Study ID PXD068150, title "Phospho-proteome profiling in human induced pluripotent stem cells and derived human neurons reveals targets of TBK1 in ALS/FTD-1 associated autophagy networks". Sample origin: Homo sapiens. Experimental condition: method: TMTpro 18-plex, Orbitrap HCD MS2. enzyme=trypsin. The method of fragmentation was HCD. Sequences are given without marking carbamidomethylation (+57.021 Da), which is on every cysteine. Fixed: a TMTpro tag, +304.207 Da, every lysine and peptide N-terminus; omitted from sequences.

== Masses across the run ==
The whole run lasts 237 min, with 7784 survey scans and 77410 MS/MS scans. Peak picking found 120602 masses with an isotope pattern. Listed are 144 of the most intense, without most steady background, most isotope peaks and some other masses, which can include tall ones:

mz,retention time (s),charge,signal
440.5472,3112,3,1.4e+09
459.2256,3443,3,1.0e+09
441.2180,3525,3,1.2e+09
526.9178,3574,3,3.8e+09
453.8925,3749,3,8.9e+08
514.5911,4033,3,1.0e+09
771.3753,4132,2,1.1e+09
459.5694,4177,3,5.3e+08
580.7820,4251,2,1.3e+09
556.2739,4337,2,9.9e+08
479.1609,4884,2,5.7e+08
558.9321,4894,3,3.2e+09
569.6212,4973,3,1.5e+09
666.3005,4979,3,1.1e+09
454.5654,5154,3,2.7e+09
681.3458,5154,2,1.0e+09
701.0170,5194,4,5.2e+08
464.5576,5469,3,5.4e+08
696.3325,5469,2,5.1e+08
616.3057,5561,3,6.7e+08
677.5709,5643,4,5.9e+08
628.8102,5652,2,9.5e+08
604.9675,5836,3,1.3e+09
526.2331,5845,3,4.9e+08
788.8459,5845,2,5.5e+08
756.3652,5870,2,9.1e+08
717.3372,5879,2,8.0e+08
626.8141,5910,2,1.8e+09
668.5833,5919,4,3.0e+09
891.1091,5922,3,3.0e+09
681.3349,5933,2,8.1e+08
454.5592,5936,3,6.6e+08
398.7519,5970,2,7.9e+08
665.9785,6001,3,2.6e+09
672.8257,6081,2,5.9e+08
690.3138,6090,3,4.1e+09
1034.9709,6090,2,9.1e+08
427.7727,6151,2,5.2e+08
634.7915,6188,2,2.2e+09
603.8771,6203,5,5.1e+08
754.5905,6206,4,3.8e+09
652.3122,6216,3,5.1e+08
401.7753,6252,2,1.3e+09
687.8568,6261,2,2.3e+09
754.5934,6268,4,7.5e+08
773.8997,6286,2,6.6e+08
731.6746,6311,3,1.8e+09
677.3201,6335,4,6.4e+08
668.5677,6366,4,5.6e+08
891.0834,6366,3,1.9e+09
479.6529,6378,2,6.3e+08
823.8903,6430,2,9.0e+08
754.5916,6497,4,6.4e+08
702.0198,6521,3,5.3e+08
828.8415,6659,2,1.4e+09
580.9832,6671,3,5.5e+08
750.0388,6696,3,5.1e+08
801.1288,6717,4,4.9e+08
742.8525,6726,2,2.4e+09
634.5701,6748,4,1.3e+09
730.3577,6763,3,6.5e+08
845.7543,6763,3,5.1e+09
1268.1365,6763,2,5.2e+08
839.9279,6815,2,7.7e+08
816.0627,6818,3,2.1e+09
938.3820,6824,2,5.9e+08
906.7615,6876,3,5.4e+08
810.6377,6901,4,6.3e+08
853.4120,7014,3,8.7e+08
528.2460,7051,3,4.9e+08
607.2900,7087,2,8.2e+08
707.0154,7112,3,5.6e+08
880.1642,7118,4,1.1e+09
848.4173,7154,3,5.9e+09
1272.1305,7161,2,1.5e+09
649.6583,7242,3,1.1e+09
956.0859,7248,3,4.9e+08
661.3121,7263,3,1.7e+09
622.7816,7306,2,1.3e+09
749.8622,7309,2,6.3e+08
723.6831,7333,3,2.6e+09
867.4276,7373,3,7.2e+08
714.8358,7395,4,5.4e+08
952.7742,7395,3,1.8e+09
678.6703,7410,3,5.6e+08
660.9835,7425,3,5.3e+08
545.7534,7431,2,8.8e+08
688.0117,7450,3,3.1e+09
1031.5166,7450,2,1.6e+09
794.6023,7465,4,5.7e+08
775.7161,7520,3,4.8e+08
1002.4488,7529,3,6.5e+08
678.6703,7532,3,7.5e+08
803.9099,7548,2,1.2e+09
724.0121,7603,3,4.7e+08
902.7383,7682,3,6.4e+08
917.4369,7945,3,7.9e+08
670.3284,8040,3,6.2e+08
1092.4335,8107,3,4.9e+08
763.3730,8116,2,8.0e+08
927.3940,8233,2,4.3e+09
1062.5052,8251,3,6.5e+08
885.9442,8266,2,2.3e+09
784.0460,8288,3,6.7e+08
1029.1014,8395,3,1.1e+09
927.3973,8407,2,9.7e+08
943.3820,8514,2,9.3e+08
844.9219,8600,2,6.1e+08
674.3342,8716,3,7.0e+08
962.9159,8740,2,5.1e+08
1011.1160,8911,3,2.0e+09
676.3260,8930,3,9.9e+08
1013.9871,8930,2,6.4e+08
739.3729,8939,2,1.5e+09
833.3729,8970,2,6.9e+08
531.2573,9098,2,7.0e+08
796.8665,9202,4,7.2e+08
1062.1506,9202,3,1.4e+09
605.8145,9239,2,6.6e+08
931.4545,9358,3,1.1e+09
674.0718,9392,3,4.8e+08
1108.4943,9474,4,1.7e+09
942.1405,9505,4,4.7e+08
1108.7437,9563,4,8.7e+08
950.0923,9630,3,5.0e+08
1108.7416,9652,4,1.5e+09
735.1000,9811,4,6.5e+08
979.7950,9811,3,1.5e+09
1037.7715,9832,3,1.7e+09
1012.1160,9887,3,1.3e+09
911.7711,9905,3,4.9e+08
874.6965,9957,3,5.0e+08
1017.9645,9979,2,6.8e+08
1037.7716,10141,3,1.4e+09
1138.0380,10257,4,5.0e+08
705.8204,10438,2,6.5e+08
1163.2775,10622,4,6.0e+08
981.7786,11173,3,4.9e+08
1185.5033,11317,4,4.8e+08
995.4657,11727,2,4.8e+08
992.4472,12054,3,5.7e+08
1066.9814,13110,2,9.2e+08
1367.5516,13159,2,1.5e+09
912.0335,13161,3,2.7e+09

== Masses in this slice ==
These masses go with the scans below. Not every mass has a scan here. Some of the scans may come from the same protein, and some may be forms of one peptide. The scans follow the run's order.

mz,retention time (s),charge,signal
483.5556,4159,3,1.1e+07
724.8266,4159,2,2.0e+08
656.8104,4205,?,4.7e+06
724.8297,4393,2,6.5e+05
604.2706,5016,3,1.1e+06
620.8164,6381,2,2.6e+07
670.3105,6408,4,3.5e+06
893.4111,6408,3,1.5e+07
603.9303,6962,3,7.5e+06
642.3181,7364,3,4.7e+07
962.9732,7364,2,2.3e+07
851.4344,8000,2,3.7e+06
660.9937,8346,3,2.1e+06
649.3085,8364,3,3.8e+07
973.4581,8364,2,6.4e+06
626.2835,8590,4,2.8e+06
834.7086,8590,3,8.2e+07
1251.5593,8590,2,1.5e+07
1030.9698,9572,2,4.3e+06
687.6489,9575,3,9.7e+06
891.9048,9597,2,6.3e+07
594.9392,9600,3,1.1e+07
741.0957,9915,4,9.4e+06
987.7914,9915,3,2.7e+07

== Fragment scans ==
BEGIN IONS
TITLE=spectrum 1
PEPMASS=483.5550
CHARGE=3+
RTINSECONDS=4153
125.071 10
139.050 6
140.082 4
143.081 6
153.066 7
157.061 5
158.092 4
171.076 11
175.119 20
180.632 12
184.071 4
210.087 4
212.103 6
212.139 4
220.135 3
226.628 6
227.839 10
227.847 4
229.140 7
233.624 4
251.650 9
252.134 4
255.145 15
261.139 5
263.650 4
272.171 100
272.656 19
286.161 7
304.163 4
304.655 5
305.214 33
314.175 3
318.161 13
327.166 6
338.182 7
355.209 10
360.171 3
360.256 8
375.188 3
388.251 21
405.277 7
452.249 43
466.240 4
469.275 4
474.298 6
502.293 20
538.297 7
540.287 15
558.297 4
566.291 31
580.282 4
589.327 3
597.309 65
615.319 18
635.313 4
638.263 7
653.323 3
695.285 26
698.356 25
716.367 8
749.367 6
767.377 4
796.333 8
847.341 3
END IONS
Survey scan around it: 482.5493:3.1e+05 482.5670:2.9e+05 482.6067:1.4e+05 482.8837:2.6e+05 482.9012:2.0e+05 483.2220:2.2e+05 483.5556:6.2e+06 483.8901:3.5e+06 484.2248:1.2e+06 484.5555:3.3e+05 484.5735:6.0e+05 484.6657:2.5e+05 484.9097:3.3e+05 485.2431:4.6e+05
Interpretation: M(ox)NSTGGQT(ph)PR
Estimated confidence: confident, 99%
From: Protein IWS1 homolog (IWS1, Q96ST2)
Marked peaks:
175.119  y1
272.171  y2
638.263  y5
695.285  y6
796.333  y7
452.249  b1
566.291  b2
653.323  b3
158.092  y1-NH3
255.145  y2-NH3
355.209  y3-H3PO4
540.287  y5-H3PO4
597.309  y6-H3PO4
698.356  y7-H3PO4
502.293  b2-CH4SO
589.327  b3-CH4SO
635.313  b3-H2O
538.297  a2
305.214  tag ion

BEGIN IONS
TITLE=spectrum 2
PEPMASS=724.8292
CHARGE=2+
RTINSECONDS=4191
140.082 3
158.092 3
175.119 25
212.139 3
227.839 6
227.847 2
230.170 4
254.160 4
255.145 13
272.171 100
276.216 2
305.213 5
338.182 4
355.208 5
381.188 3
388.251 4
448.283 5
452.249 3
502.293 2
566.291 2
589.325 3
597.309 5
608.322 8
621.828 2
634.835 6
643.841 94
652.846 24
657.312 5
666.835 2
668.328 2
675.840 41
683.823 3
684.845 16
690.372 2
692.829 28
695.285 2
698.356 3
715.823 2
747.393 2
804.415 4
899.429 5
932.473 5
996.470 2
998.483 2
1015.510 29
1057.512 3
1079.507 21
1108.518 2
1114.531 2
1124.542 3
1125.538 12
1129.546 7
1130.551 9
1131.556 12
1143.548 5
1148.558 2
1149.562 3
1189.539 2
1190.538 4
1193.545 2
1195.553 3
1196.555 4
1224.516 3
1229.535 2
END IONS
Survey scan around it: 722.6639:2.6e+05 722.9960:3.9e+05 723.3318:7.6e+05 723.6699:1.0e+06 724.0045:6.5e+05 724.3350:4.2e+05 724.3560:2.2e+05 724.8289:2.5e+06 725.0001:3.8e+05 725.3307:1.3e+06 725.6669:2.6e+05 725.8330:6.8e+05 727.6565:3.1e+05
The same neutral mass as scan 1, in a different charge state. The peaks in common include that scan's b1, b2, y1, y2 and y6.
Interpretation: M(ox)NSTGGQT(ph)PR
Estimated confidence: confident, 99%
From: Protein IWS1 homolog (IWS1, Q96ST2)
Marked peaks:
175.119  y1
272.171  y2
695.285  y6
452.249  b1
566.291  b2
996.470  b7
158.092  y1-NH3
254.160  y2-H2O
255.145  y2-NH3
355.208  y3-H3PO4
597.309  y6-H3PO4
698.356  y7-H3PO4
899.429  y9-H3PO4
502.293  b2-CH4SO
589.325  b3-CH4SO
690.372  b4-CH4SO
747.393  b5-CH4SO
804.415  b6-CH4SO
932.473  b7-CH4SO
1079.507  b8-H3PO4
675.840  p-H3PO4 2+
692.829  p-CH4SO 2+
715.823  p-H2O 2+
305.213  tag ion

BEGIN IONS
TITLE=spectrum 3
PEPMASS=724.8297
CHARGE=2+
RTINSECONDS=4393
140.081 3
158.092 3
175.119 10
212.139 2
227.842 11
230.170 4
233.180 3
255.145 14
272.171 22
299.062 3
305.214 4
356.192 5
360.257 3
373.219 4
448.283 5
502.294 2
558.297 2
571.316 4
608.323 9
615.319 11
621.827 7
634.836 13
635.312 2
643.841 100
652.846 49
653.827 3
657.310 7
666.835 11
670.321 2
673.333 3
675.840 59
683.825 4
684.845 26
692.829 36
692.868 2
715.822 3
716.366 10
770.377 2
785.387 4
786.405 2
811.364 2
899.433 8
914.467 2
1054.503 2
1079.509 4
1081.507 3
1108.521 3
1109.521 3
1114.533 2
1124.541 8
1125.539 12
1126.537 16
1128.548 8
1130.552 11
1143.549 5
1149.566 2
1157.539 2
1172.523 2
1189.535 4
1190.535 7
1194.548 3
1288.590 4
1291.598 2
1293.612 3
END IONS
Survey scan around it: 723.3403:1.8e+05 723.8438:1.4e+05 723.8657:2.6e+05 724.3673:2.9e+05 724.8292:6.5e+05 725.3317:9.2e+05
Interpretation: M(ox)NS(ph)TGGQTPR
Estimated confidence: confident, 98%
From: Protein IWS1 homolog (IWS1, Q96ST2)
Marked peaks:
175.119  y1
272.171  y2
373.219  y3
558.297  y5
615.319  y6
716.366  y7
158.092  y1-NH3
255.145  y2-NH3
356.192  y3-NH3
785.387  y8-H3PO4
899.433  y9-H3PO4
502.294  b2-CH4SO
635.312  b3-H3PO4
1079.509  b8-H3PO4
675.840  p-H3PO4 2+
692.829  p-CH4SO 2+
715.822  p-H2O 2+
305.214  tag ion

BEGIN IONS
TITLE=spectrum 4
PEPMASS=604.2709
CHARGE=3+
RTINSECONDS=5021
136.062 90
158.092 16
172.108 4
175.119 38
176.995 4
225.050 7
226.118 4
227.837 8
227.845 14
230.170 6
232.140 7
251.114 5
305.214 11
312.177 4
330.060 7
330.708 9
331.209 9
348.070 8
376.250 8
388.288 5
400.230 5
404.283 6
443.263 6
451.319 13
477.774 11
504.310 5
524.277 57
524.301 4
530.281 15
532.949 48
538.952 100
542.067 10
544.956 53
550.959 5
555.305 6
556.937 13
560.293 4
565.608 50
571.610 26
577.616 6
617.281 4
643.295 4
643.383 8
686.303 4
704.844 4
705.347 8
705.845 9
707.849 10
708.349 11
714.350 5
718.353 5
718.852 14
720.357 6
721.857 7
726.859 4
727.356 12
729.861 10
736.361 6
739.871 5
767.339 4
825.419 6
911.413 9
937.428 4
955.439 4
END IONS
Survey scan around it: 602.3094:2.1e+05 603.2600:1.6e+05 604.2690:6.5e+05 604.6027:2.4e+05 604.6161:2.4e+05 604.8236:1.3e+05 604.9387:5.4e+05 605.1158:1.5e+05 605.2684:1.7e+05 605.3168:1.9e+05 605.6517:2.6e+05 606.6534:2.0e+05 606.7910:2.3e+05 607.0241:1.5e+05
Interpretation: AQRPQS(ph)CTS(ph)VGR
Estimated confidence: fairly confident, 90%
Close rivals: AQRPQS(ph)CT(ph)SVGR - doubtful, 5%
Localization is not certain.
From: G2 and S phase-expressed protein 1 (GTSE1, Q9NYZ3)
Marked peaks, assuming the first:
175.119  y1
232.140  y2
331.209  y3
376.250  b1
504.310  b2
330.708  b3 2+
443.263  b5 2+
158.092  y1-NH3
400.230  y4-H3PO4
643.383  b3-NH3
477.774  b6-H3PO4 2+
571.610  p-H3PO4 3+
305.214  tag ion

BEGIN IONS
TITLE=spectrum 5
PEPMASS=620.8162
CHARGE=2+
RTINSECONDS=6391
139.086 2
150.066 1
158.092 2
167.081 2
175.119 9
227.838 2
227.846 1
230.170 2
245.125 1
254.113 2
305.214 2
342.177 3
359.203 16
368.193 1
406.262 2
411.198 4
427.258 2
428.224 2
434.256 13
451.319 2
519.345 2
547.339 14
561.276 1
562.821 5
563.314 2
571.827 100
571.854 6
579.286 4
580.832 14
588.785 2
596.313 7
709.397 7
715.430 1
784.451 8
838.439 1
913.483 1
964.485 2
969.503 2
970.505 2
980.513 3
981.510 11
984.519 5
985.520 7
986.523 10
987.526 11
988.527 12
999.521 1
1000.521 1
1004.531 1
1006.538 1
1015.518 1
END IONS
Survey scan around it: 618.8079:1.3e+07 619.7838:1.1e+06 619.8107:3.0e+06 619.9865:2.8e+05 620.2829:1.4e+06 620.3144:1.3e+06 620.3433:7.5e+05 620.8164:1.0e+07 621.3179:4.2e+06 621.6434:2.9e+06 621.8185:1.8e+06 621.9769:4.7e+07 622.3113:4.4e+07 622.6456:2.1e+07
Interpretation: EIPAS(ph)PSR
Estimated confidence: confident, 99%
From: G2 and S phase-expressed protein 1 (GTSE1, Q9NYZ3)
Marked peaks:
175.119  y1
359.203  y3
434.256  b1
547.339  b2
715.430  b4
158.092  y1-NH3
245.125  y2-NH3
342.177  y3-NH3
428.224  y4-H3PO4
596.313  y6-H3PO4
709.397  y7-H3PO4
784.451  b5-H3PO4
406.262  a1
519.345  a2
571.827  p-H3PO4 2+
305.214  tag ion

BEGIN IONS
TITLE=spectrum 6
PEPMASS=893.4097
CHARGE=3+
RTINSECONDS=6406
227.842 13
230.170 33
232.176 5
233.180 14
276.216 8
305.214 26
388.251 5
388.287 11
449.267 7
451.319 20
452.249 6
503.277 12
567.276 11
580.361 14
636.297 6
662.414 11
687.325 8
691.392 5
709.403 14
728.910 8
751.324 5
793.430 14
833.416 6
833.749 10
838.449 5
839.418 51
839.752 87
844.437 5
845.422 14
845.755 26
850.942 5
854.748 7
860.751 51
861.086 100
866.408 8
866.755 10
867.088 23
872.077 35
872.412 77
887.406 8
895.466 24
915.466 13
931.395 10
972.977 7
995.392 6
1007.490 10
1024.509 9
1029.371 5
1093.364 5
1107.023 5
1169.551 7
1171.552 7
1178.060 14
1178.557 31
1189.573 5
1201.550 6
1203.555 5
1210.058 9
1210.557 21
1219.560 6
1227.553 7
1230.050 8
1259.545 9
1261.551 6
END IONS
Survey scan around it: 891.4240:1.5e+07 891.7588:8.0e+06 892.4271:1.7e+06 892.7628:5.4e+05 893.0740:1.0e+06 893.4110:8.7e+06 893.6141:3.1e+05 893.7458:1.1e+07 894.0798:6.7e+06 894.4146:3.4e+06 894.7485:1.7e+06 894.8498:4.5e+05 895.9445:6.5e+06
Interpretation: M(ox)DS(ph)DEDEKEGEEEK
Estimated confidence: confident, 99%
From: Protein IWS1 homolog (IWS1, Q96ST2)
Marked peaks:
451.319  y1
580.361  y2
709.403  y3
838.449  y4
895.466  y5
1024.509  y6
728.910  y7 2+
793.430  y8 2+
850.942  y9 2+
915.466  y10 2+
972.977  y11 2+
452.249  b1
567.276  b2
1093.364  b6
691.392  y3-H2O
1007.490  y6-NH3
503.277  b2-CH4SO
636.297  b3-H3PO4
751.324  b4-H3PO4
995.392  b6-H3PO4
1029.371  b6-CH4SO
860.751  p-H3PO4 3+
872.077  p-CH4SO 3+
887.406  p-H2O 3+
305.214  tag ion
861.086  p-H3PO4 3+ iso1
872.412  p-CH4SO 3+ iso1

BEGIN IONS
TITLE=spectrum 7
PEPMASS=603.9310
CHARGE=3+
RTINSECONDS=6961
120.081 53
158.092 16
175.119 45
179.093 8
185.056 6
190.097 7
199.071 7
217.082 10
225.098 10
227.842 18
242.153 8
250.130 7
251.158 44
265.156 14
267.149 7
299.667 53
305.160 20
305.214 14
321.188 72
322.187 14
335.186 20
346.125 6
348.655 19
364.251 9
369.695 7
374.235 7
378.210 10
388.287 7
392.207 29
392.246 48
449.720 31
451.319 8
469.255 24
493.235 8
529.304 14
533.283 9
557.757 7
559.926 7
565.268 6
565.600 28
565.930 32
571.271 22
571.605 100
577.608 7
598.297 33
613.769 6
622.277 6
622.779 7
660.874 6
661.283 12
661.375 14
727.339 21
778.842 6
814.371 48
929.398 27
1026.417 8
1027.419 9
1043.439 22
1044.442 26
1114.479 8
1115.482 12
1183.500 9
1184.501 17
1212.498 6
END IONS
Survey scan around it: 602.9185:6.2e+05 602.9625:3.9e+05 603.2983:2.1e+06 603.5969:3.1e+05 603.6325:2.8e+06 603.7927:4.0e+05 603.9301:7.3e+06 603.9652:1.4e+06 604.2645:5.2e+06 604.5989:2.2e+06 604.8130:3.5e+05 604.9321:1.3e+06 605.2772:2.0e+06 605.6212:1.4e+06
Interpretation: SHS(ph)ANDSEEFFR
Estimated confidence: confident, 99%
From: Uncharacterized protein KIAA0930 (KIAA0930, Q6ICG6)
Marked peaks:
175.119  y1
322.187  y2
469.255  y3
598.297  y4
727.339  y5
814.371  y6
929.398  y7
1043.439  y8
1114.479  y9
392.246  b1
529.304  b2
265.156  b2 2+
348.655  b3 2+
158.092  y1-NH3
305.160  y2-NH3
1026.417  y8-NH3
1183.500  y10-H3PO4
299.667  b3-H3PO4 2+
335.186  b4-H3PO4 2+
392.207  b5-H3PO4 2+
449.720  b6-H3PO4 2+
493.235  b7-H3PO4 2+
557.757  b8-H3PO4 2+
622.277  b9-H3PO4 2+
364.251  a1
571.271  p-H3PO4 3+
199.071  int SE-H2O
217.082  int SE
346.125  int SEE
120.081  Imm-F
305.214  tag ion
622.779  b9-H3PO4 2+ iso1
1027.419  y8-NH3 iso1
1044.442  y8 iso1

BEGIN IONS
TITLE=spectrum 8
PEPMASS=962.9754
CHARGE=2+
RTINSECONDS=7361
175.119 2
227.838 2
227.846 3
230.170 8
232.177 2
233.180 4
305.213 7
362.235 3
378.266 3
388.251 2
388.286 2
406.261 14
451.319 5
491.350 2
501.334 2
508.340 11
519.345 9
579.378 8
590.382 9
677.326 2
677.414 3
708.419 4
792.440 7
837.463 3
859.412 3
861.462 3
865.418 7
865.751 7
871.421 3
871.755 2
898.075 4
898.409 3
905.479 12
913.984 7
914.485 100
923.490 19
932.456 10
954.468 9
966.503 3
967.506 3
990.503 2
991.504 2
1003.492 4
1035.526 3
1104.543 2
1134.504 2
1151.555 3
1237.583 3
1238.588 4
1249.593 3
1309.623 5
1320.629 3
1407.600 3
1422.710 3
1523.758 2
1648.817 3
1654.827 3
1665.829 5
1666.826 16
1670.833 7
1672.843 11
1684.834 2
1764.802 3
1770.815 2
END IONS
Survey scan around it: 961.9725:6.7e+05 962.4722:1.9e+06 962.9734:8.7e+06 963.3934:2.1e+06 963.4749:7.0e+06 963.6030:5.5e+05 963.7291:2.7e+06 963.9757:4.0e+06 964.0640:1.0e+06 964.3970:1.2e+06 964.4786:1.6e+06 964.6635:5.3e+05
Interpretation: TIASDS(ph)EEEAGK
Estimated confidence: confident, 99%
From: Protein IWS1 homolog (IWS1, Q96ST2)
Marked peaks:
451.319  y1
508.340  y2
579.378  y3
708.419  y4
837.463  y5
966.503  y6
406.261  b1
519.345  b2
590.382  b3
677.414  b4
792.440  b5
1035.526  y7-H3PO4
1237.583  y9-H3PO4
501.334  b2-H2O
861.462  b6-H3PO4
990.503  b7-H3PO4
378.266  a1
491.350  a2
913.984  p-H3PO4 2+
305.213  tag ion
967.506  y6 iso1
991.504  b7-H3PO4 iso1
1238.588  y9-H3PO4 iso1

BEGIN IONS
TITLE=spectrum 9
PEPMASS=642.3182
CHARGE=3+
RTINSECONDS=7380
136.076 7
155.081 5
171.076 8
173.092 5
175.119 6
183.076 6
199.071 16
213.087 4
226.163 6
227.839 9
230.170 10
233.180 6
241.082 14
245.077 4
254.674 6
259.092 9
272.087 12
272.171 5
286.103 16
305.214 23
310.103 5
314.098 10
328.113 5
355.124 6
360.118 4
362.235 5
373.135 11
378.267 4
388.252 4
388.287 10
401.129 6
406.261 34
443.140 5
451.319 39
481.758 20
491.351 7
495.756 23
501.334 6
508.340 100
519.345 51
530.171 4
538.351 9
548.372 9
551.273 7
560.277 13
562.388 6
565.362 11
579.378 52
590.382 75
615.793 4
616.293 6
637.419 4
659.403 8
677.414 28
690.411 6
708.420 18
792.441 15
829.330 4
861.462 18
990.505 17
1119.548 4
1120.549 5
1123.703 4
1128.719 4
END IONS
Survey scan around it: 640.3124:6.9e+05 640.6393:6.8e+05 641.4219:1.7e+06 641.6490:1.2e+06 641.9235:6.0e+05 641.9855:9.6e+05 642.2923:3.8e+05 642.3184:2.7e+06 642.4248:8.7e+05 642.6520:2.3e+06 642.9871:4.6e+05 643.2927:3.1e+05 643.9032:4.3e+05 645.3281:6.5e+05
Same neutral mass as scan 8, in a different charge state and at about the same time. Shared peaks include that scan's b2, b3, b4, b5, y1, y2, y3 and y4.
Interpretation: TIASDS(ph)EEEAGK
Estimated confidence: confident, 99%
From: Protein IWS1 homolog (IWS1, Q96ST2)
Marked peaks:
451.319  y1
226.163  y1 2+
508.340  y2
254.674  y2 2+
579.378  y3
708.420  y4
406.261  b1
519.345  b2
590.382  b3
677.414  b4
792.441  b5
690.411  y4-H2O
501.334  b2-H2O
659.403  b4-H2O
861.462  b6-H3PO4
990.505  b7-H3PO4
1119.548  b8-H3PO4
378.267  a1
491.351  a2
562.388  a3
241.082  int EE-H2O
259.092  int EE
305.214  tag ion
1120.549  b8-H3PO4 iso1

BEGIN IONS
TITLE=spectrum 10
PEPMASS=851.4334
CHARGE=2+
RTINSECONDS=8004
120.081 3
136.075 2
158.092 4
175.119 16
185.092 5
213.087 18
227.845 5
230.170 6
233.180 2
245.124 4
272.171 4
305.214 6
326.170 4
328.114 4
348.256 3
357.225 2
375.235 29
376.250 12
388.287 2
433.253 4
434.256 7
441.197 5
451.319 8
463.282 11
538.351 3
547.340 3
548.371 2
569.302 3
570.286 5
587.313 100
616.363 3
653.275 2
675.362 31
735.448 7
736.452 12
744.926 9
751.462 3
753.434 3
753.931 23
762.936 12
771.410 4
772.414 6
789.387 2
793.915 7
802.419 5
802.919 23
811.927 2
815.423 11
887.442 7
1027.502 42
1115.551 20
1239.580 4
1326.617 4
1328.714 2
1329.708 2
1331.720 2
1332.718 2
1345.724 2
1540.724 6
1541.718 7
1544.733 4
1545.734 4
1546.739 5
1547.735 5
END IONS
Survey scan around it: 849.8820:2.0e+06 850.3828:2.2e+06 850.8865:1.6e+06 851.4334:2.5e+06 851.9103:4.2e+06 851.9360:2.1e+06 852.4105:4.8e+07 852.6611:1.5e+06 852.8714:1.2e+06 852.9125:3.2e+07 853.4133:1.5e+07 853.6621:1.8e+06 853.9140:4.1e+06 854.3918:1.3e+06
Interpretation: ASPDPDLDPDLSR
Estimated confidence: confident, 99%
From: 2-(3-amino-3-carboxypropyl)histidine synthase subunit 2 (DPH2, Q9BQC3)
Marked peaks:
175.119  y1
375.235  y3
587.313  y5
815.423  y7
1027.502  y9
1239.580  y11
1326.617  y12
376.250  b1
463.282  b2
675.362  b4
772.414  b5
887.442  b6
1115.551  b8
158.092  y1-NH3
245.124  y2-NH3
357.225  y3-H2O
569.302  y5-H2O
570.286  y5-NH3
348.256  a1
185.092  int SP
213.087  int PD
326.170  int PDL
328.114  int DPD
441.197  int DPDL
653.275  int PDPDLD
305.214  tag ion

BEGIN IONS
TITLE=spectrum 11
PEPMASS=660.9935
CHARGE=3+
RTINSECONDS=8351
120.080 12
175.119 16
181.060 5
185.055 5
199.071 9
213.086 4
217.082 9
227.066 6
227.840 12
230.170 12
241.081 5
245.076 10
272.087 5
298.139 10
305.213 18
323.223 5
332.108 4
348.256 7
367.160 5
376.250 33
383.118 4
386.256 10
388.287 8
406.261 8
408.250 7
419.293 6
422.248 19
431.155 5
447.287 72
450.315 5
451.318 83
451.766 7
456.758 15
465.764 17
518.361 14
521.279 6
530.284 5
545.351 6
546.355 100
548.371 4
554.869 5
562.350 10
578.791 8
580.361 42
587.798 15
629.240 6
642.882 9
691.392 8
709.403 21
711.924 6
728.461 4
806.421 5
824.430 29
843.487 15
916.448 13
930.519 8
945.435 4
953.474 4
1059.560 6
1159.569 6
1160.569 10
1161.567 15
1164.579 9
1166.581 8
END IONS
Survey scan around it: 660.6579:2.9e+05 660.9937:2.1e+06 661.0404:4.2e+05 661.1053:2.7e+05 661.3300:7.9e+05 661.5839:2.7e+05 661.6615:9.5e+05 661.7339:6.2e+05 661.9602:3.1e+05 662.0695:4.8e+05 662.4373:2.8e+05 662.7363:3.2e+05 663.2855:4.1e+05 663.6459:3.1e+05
Interpretation: AAVLS(ph)DSEDEEK
Estimated confidence: fairly confident, 95%
From: Protein IWS1 homolog (IWS1, Q96ST2)
Marked peaks:
451.318  y1
580.361  y2
709.403  y3
824.430  y4
953.474  y5
376.250  b1
447.287  b2
546.355  b3
562.350  y2-H2O
691.392  y3-H2O
806.421  y4-H2O
728.461  b5-H3PO4
843.487  b6-H3PO4
930.519  b7-H3PO4
1059.560  b8-H3PO4
348.256  a1
419.293  a2
518.361  a3
199.071  int SE-H2O
217.082  int SE
227.066  int ED-H2O
245.076  int ED
332.108  int DSE
305.213  tag ion

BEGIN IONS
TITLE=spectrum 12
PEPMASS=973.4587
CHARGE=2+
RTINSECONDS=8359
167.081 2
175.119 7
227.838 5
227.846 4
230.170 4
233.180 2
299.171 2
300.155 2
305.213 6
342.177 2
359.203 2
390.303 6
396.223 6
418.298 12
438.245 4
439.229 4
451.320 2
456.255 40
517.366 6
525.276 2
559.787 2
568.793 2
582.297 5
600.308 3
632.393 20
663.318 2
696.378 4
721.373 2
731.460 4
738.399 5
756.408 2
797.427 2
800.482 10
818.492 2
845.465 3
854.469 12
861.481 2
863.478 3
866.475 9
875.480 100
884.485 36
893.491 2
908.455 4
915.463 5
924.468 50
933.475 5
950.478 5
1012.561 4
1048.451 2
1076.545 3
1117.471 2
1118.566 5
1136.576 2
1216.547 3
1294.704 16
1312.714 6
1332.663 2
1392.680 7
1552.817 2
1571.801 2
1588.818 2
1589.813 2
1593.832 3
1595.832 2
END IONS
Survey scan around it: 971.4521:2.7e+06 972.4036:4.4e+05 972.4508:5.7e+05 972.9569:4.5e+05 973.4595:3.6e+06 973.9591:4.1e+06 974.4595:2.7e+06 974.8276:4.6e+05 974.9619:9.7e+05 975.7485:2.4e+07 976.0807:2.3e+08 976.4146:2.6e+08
Interpretation: LVDVS(ph)PDRGS(ph)PPSR
Estimated confidence: confident, 99%
From: G2 and S phase-expressed protein 1 (GTSE1, Q9NYZ3)
Marked peaks:
175.119  y1
359.203  y3
456.255  y4
1048.451  y9
418.298  b1
517.366  b2
632.393  b3
731.460  b4
342.177  y3-NH3
438.245  y4-H2O
439.229  y4-NH3
525.276  y5-H3PO4
582.297  y6-H3PO4
738.399  y7-H3PO4
950.478  y9-H3PO4
1117.471  y10-H3PO4
1216.547  y11-H3PO4
800.482  b5-H3PO4
1012.561  b7-H3PO4
1392.680  b10-H3PO4
390.303  a1
924.468  p-H3PO4 2+
305.213  tag ion

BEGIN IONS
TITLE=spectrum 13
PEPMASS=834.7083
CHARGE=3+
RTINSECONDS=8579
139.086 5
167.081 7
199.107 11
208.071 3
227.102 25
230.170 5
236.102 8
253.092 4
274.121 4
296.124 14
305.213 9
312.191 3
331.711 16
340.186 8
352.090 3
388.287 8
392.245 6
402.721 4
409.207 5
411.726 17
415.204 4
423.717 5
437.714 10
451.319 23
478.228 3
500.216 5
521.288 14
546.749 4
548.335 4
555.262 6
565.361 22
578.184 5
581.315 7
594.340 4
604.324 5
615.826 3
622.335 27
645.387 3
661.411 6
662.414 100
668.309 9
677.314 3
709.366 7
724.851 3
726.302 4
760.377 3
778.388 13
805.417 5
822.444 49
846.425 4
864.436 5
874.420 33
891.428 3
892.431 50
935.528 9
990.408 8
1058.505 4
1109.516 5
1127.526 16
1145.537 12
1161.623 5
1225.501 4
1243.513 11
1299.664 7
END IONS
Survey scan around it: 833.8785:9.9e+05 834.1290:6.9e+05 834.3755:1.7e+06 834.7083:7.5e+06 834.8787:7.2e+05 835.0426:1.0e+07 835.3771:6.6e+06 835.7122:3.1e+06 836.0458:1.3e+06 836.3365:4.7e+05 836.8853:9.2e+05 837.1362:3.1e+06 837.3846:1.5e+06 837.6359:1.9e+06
Interpretation: SETSS(ph)NPSS(ph)PEICPNK
Estimated confidence: fairly confident, 90%
Close rivals: SETSS(ph)NPS(ph)SPEICPNK - doubtful, 5%
Localization is not certain.
From: Rap1 GTPase-activating protein 2 (RAP1GAP2, Q684P5)
Marked peaks, assuming the first:
451.319  y1
565.361  y2
662.414  y3
331.711  y3 2+
822.444  y4
411.726  y4 2+
935.528  y5
1161.623  y7
581.315  y7 2+
392.245  b1
521.288  b2
622.335  b3
709.366  b4
990.408  b6
548.335  y2-NH3
645.387  y3-NH3
805.417  y4-NH3
615.826  y8-H3PO4 2+
604.324  b3-H2O
778.388  b5-H3PO4
892.431  b6-H3PO4
1243.513  b9-H3PO4
594.340  a3
199.107  int PE-CO
227.102  int PE
274.121  int IC
340.186  int PEI
352.090  int PSS(ph)
500.216  int PEIC
578.184  int PSS(ph)PE
305.213  tag ion

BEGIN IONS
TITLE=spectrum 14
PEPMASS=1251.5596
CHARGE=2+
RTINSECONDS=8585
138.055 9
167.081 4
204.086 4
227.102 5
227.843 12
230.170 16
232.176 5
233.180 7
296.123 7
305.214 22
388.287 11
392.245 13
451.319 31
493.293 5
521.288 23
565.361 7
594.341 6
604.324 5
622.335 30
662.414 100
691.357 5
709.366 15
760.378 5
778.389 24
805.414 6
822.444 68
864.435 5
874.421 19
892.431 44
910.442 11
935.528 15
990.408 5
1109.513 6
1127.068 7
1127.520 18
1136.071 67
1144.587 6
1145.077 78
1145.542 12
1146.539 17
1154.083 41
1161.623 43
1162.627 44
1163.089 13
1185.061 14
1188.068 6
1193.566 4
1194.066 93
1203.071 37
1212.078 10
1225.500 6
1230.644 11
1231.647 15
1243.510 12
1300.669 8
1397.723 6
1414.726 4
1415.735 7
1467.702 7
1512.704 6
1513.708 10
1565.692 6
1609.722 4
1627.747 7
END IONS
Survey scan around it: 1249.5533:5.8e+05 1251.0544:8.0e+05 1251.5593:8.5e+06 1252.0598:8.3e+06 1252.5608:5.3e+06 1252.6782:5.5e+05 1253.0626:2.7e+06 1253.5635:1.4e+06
Same neutral mass as scan 13, at another charge and at about the same time. Recurring here: scan 13's b4, b6, y1, y2, y3, y4, y5 and y7.
Interpretation: SETSS(ph)NPSS(ph)PEICPNK
Estimated confidence: fairly confident, 90%
Close rivals: SETSS(ph)NPS(ph)SPEICPNK - doubtful, 5%
Localization is not certain.
From: Rap1 GTPase-activating protein 2 (RAP1GAP2, Q684P5)
Marked peaks, assuming the first:
451.319  y1
565.361  y2
662.414  y3
822.444  y4
935.528  y5
1161.623  y7
1512.704  y10
392.245  b1
521.288  b2
622.335  b3
709.366  b4
990.408  b6
805.414  y4-NH3
1144.587  y7-NH3
1230.644  y8-H3PO4
1414.726  y10-H3PO4
1609.722  y11-NH3
604.324  b3-H2O
691.357  b4-H2O
778.389  b5-H3PO4
892.431  b6-H3PO4
1243.510  b9-H3PO4
493.293  a2
594.341  a3
227.102  int PE
305.214  tag ion
1162.627  y7 iso1
1231.647  y8-H3PO4 iso1
1415.735  y10-H3PO4 iso1
1513.708  y10 iso1

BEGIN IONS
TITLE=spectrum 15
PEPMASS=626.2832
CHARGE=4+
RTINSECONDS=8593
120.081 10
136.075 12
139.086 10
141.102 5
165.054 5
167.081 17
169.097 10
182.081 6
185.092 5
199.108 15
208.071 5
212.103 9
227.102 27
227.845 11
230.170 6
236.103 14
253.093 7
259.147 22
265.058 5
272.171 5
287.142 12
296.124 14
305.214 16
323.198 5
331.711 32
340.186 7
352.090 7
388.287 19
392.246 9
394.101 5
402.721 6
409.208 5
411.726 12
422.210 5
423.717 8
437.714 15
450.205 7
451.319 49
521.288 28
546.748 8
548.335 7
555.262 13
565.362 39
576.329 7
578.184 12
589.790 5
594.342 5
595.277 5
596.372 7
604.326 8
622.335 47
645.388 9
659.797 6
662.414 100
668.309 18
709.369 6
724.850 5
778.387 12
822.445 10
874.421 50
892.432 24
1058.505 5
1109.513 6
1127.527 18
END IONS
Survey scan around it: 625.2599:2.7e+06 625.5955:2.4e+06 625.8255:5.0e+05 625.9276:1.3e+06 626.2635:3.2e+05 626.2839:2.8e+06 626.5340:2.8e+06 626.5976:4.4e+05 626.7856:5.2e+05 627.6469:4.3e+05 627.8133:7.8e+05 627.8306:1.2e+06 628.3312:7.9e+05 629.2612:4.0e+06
The same neutral mass as scan 13, in a different charge state and at about the same time. Shared peaks include scan 13's b3, b4, y1, y2, y3, y3 2+, y4 and y4 2+.
Interpretation: SETSS(ph)NPSS(ph)PEICPNK
Estimated confidence: tentative, 60%
Close rivals: SETSS(ph)NPS(ph)SPEICPNK - doubtful, 20%; SETSSNPS(ph)S(ph)PEICPNK - doubtful, 15%
Localization is not certain.
From: Rap1 GTPase-activating protein 2 (RAP1GAP2, Q684P5)
Marked peaks, assuming the first:
451.319  y1
565.362  y2
662.414  y3
331.711  y3 2+
822.445  y4
411.726  y4 2+
392.246  b1
521.288  b2
622.335  b3
709.369  b4
548.335  y2-NH3
645.388  y3-NH3
323.198  y3-NH3 2+
604.326  b3-H2O
778.387  b5-H3PO4
892.432  b6-H3PO4
594.342  a3
167.081  int PS-H2O
185.092  int PS
199.108  int PE-CO
212.103  int NP
227.102  int PE
265.058  int S(ph)P
340.186  int PEI
352.090  int PSS(ph)
394.101  int S(ph)PE
578.184  int PSS(ph)PE
305.214  tag ion

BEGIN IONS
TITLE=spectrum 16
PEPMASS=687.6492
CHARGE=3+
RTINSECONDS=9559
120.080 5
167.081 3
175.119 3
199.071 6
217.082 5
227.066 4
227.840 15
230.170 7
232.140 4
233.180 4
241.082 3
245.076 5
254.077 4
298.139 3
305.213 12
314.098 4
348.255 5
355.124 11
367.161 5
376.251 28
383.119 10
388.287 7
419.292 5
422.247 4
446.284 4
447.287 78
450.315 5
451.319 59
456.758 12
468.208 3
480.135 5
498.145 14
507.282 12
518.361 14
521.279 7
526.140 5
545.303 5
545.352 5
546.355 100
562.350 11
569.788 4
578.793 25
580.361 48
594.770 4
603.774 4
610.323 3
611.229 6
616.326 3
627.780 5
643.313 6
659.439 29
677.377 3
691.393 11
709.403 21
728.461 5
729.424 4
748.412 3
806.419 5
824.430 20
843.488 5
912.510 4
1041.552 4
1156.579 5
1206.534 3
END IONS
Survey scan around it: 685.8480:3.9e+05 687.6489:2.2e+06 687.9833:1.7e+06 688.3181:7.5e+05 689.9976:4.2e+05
Compared with scan 11, this peptide measures about 79.97 Da heavier. Recurring here: that scan's b1, b2, b3, y1, y2, y3 and y4.
Interpretation: AAVLS(ph)DS(ph)EDEEK
Estimated confidence: confident, 99%
From: Protein IWS1 homolog (IWS1, Q96ST2)
Marked peaks:
451.319  y1
580.361  y2
709.403  y3
824.430  y4
376.251  b1
447.287  b2
546.355  b3
659.439  b4
562.350  y2-H2O
691.393  y3-H2O
806.419  y4-H2O
728.461  b5-H3PO4
843.488  b6-H3PO4
348.255  a1
419.292  a2
518.361  a3
217.082  int ED-CO
227.066  int ED-H2O
245.076  int ED
305.213  tag ion

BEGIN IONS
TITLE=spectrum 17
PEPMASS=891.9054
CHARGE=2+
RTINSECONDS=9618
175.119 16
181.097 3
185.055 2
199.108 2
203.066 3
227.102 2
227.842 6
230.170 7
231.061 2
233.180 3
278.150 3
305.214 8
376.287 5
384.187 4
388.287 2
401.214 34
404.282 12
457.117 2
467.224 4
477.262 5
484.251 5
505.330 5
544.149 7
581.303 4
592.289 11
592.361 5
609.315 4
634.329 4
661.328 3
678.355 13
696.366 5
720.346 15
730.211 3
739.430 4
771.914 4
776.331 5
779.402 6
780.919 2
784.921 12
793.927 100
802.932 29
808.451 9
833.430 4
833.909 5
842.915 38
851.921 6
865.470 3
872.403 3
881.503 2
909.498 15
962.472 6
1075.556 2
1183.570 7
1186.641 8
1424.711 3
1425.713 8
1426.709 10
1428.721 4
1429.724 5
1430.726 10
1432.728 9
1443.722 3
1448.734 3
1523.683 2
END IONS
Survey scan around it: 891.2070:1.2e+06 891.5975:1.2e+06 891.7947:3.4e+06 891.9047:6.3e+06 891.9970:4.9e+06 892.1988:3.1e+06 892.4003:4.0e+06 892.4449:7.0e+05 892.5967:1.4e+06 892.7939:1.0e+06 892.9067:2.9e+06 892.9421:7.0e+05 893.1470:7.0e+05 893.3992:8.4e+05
Interpretation: VTSFS(ph)TPPT(ph)PER
Estimated confidence: fairly confident, 95%
From: Uncharacterized protein KIAA0930 (KIAA0930, Q6ICG6)
Marked peaks:
175.119  y1
401.214  y3
776.331  y6
404.282  b1
505.330  b2
592.361  b3
739.430  b4
384.187  y3-NH3
484.251  y4-H3PO4
581.303  y5-H3PO4
678.355  y6-H3PO4
779.402  y7-H3PO4
808.451  b5-H3PO4
909.498  b6-H3PO4
1183.570  b8-H2O
376.287  a1
842.915  p-H3PO4 2+
305.214  tag ion

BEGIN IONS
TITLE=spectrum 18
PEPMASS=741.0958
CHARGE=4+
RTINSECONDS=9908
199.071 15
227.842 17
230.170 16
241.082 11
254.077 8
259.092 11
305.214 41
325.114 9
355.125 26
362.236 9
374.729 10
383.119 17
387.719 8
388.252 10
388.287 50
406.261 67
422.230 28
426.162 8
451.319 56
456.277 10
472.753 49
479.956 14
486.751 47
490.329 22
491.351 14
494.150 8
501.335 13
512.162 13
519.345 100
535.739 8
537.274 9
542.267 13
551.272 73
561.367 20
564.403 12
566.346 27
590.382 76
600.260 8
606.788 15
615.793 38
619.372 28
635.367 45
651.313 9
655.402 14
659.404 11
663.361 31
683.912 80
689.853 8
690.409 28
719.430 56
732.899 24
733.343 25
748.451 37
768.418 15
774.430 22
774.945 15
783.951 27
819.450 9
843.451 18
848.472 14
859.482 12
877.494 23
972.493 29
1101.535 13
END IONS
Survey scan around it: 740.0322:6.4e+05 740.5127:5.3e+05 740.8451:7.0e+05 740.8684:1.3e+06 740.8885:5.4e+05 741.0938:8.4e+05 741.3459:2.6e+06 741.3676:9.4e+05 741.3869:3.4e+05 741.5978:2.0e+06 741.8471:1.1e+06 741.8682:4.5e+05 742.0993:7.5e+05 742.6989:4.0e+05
Against scan 8, this peptide measures about 1036.42 Da heavier. The peaks in common include that scan's b1, b2, b3 and y1.
Interpretation: TIAS(ph)DS(ph)EEEAGKELS(ph)DK
Estimated confidence: confident, 98%
From: Protein IWS1 homolog (IWS1, Q96ST2)
Marked peaks:
451.319  y1
566.346  y2
733.343  y3
732.899  y7 2+
768.418  y8 2+
406.261  b1
519.345  b2
590.382  b3
635.367  y3-H3PO4
748.451  y4-H3PO4
374.729  y4-H3PO4 2+
877.494  y5-H3PO4
655.402  y6-H3PO4 2+
683.912  y7-H3PO4 2+
719.430  y8-H3PO4 2+
783.951  y9-H3PO4 2+
848.472  y10-H3PO4 2+
501.335  b2-H2O
659.404  b4-H3PO4
774.430  b5-H3PO4
491.351  a2
241.082  int EE-H2O
259.092  int EE
490.329  int GK
561.367  int AGK
619.372  int GKE
690.409  int EAGK
305.214  tag ion

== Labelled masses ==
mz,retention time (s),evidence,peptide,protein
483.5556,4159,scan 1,M(ox)NSTGGQT(ph)PR,IWS1
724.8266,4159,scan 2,M(ox)NSTGGQT(ph)PR,IWS1
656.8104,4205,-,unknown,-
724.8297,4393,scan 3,M(ox)NS(ph)TGGQTPR,IWS1
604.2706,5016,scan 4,AQRPQS(ph)CTS(ph)VGR (site uncertain),GTSE1
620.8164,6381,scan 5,EIPAS(ph)PSR,GTSE1
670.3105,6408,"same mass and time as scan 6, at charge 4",M(ox)DS(ph)DEDEKEGEEEK,IWS1
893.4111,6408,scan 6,M(ox)DS(ph)DEDEKEGEEEK,IWS1
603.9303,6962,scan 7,SHS(ph)ANDSEEFFR,KIAA0930
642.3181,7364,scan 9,TIASDS(ph)EEEAGK,IWS1
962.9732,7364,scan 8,TIASDS(ph)EEEAGK,IWS1
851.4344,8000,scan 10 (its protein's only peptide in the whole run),ASPDPDLDPDLSR,DPH2 (rests on one peptide)
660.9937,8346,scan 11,AAVLS(ph)DSEDEEK,IWS1
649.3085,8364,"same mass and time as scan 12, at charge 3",LVDVS(ph)PDRGS(ph)PPSR,GTSE1
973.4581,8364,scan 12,LVDVS(ph)PDRGS(ph)PPSR,GTSE1
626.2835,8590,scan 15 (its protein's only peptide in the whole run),SETSS(ph)NPSS(ph)PEICPNK (site uncertain),RAP1GAP2 (rests on one peptide)
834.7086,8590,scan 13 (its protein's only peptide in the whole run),SETSS(ph)NPSS(ph)PEICPNK (site uncertain),RAP1GAP2 (rests on one peptide)
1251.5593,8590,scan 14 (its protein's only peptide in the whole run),SETSS(ph)NPSS(ph)PEICPNK (site uncertain),RAP1GAP2 (rests on one peptide)
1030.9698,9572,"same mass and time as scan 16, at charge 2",AAVLS(ph)DS(ph)EDEEK,IWS1
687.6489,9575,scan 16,AAVLS(ph)DS(ph)EDEEK,IWS1
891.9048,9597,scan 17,VTSFS(ph)TPPT(ph)PER,KIAA0930
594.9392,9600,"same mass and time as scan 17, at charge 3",VTSFS(ph)TPPT(ph)PER,KIAA0930
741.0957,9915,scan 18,TIAS(ph)DS(ph)EEEAGKELS(ph)DK,IWS1
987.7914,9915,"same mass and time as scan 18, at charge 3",TIAS(ph)DS(ph)EEEAGKELS(ph)DK,IWS1

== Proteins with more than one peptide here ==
- Scans 1, 2, 3, 6, 8, 9, 11, 16 and 18: 5 peptides of Protein IWS1 homolog (IWS1, Q96ST2). These scans cover residues 375-388, 394-405, 435-451 and 718-727 of its 819 residues.
- Scans 4, 5 and 12: 3 peptides of G2 and S phase-expressed protein 1 (GTSE1, Q9NYZ3). These scans cover residues 258-265, 491-502 and 590-603 of its 739 residues.
- Scans 7 and 17: 2 peptides of Uncharacterized protein KIAA0930 (KIAA0930, Q6ICG6). These scans cover residues 285-296 and 322-333 of its 404 residues.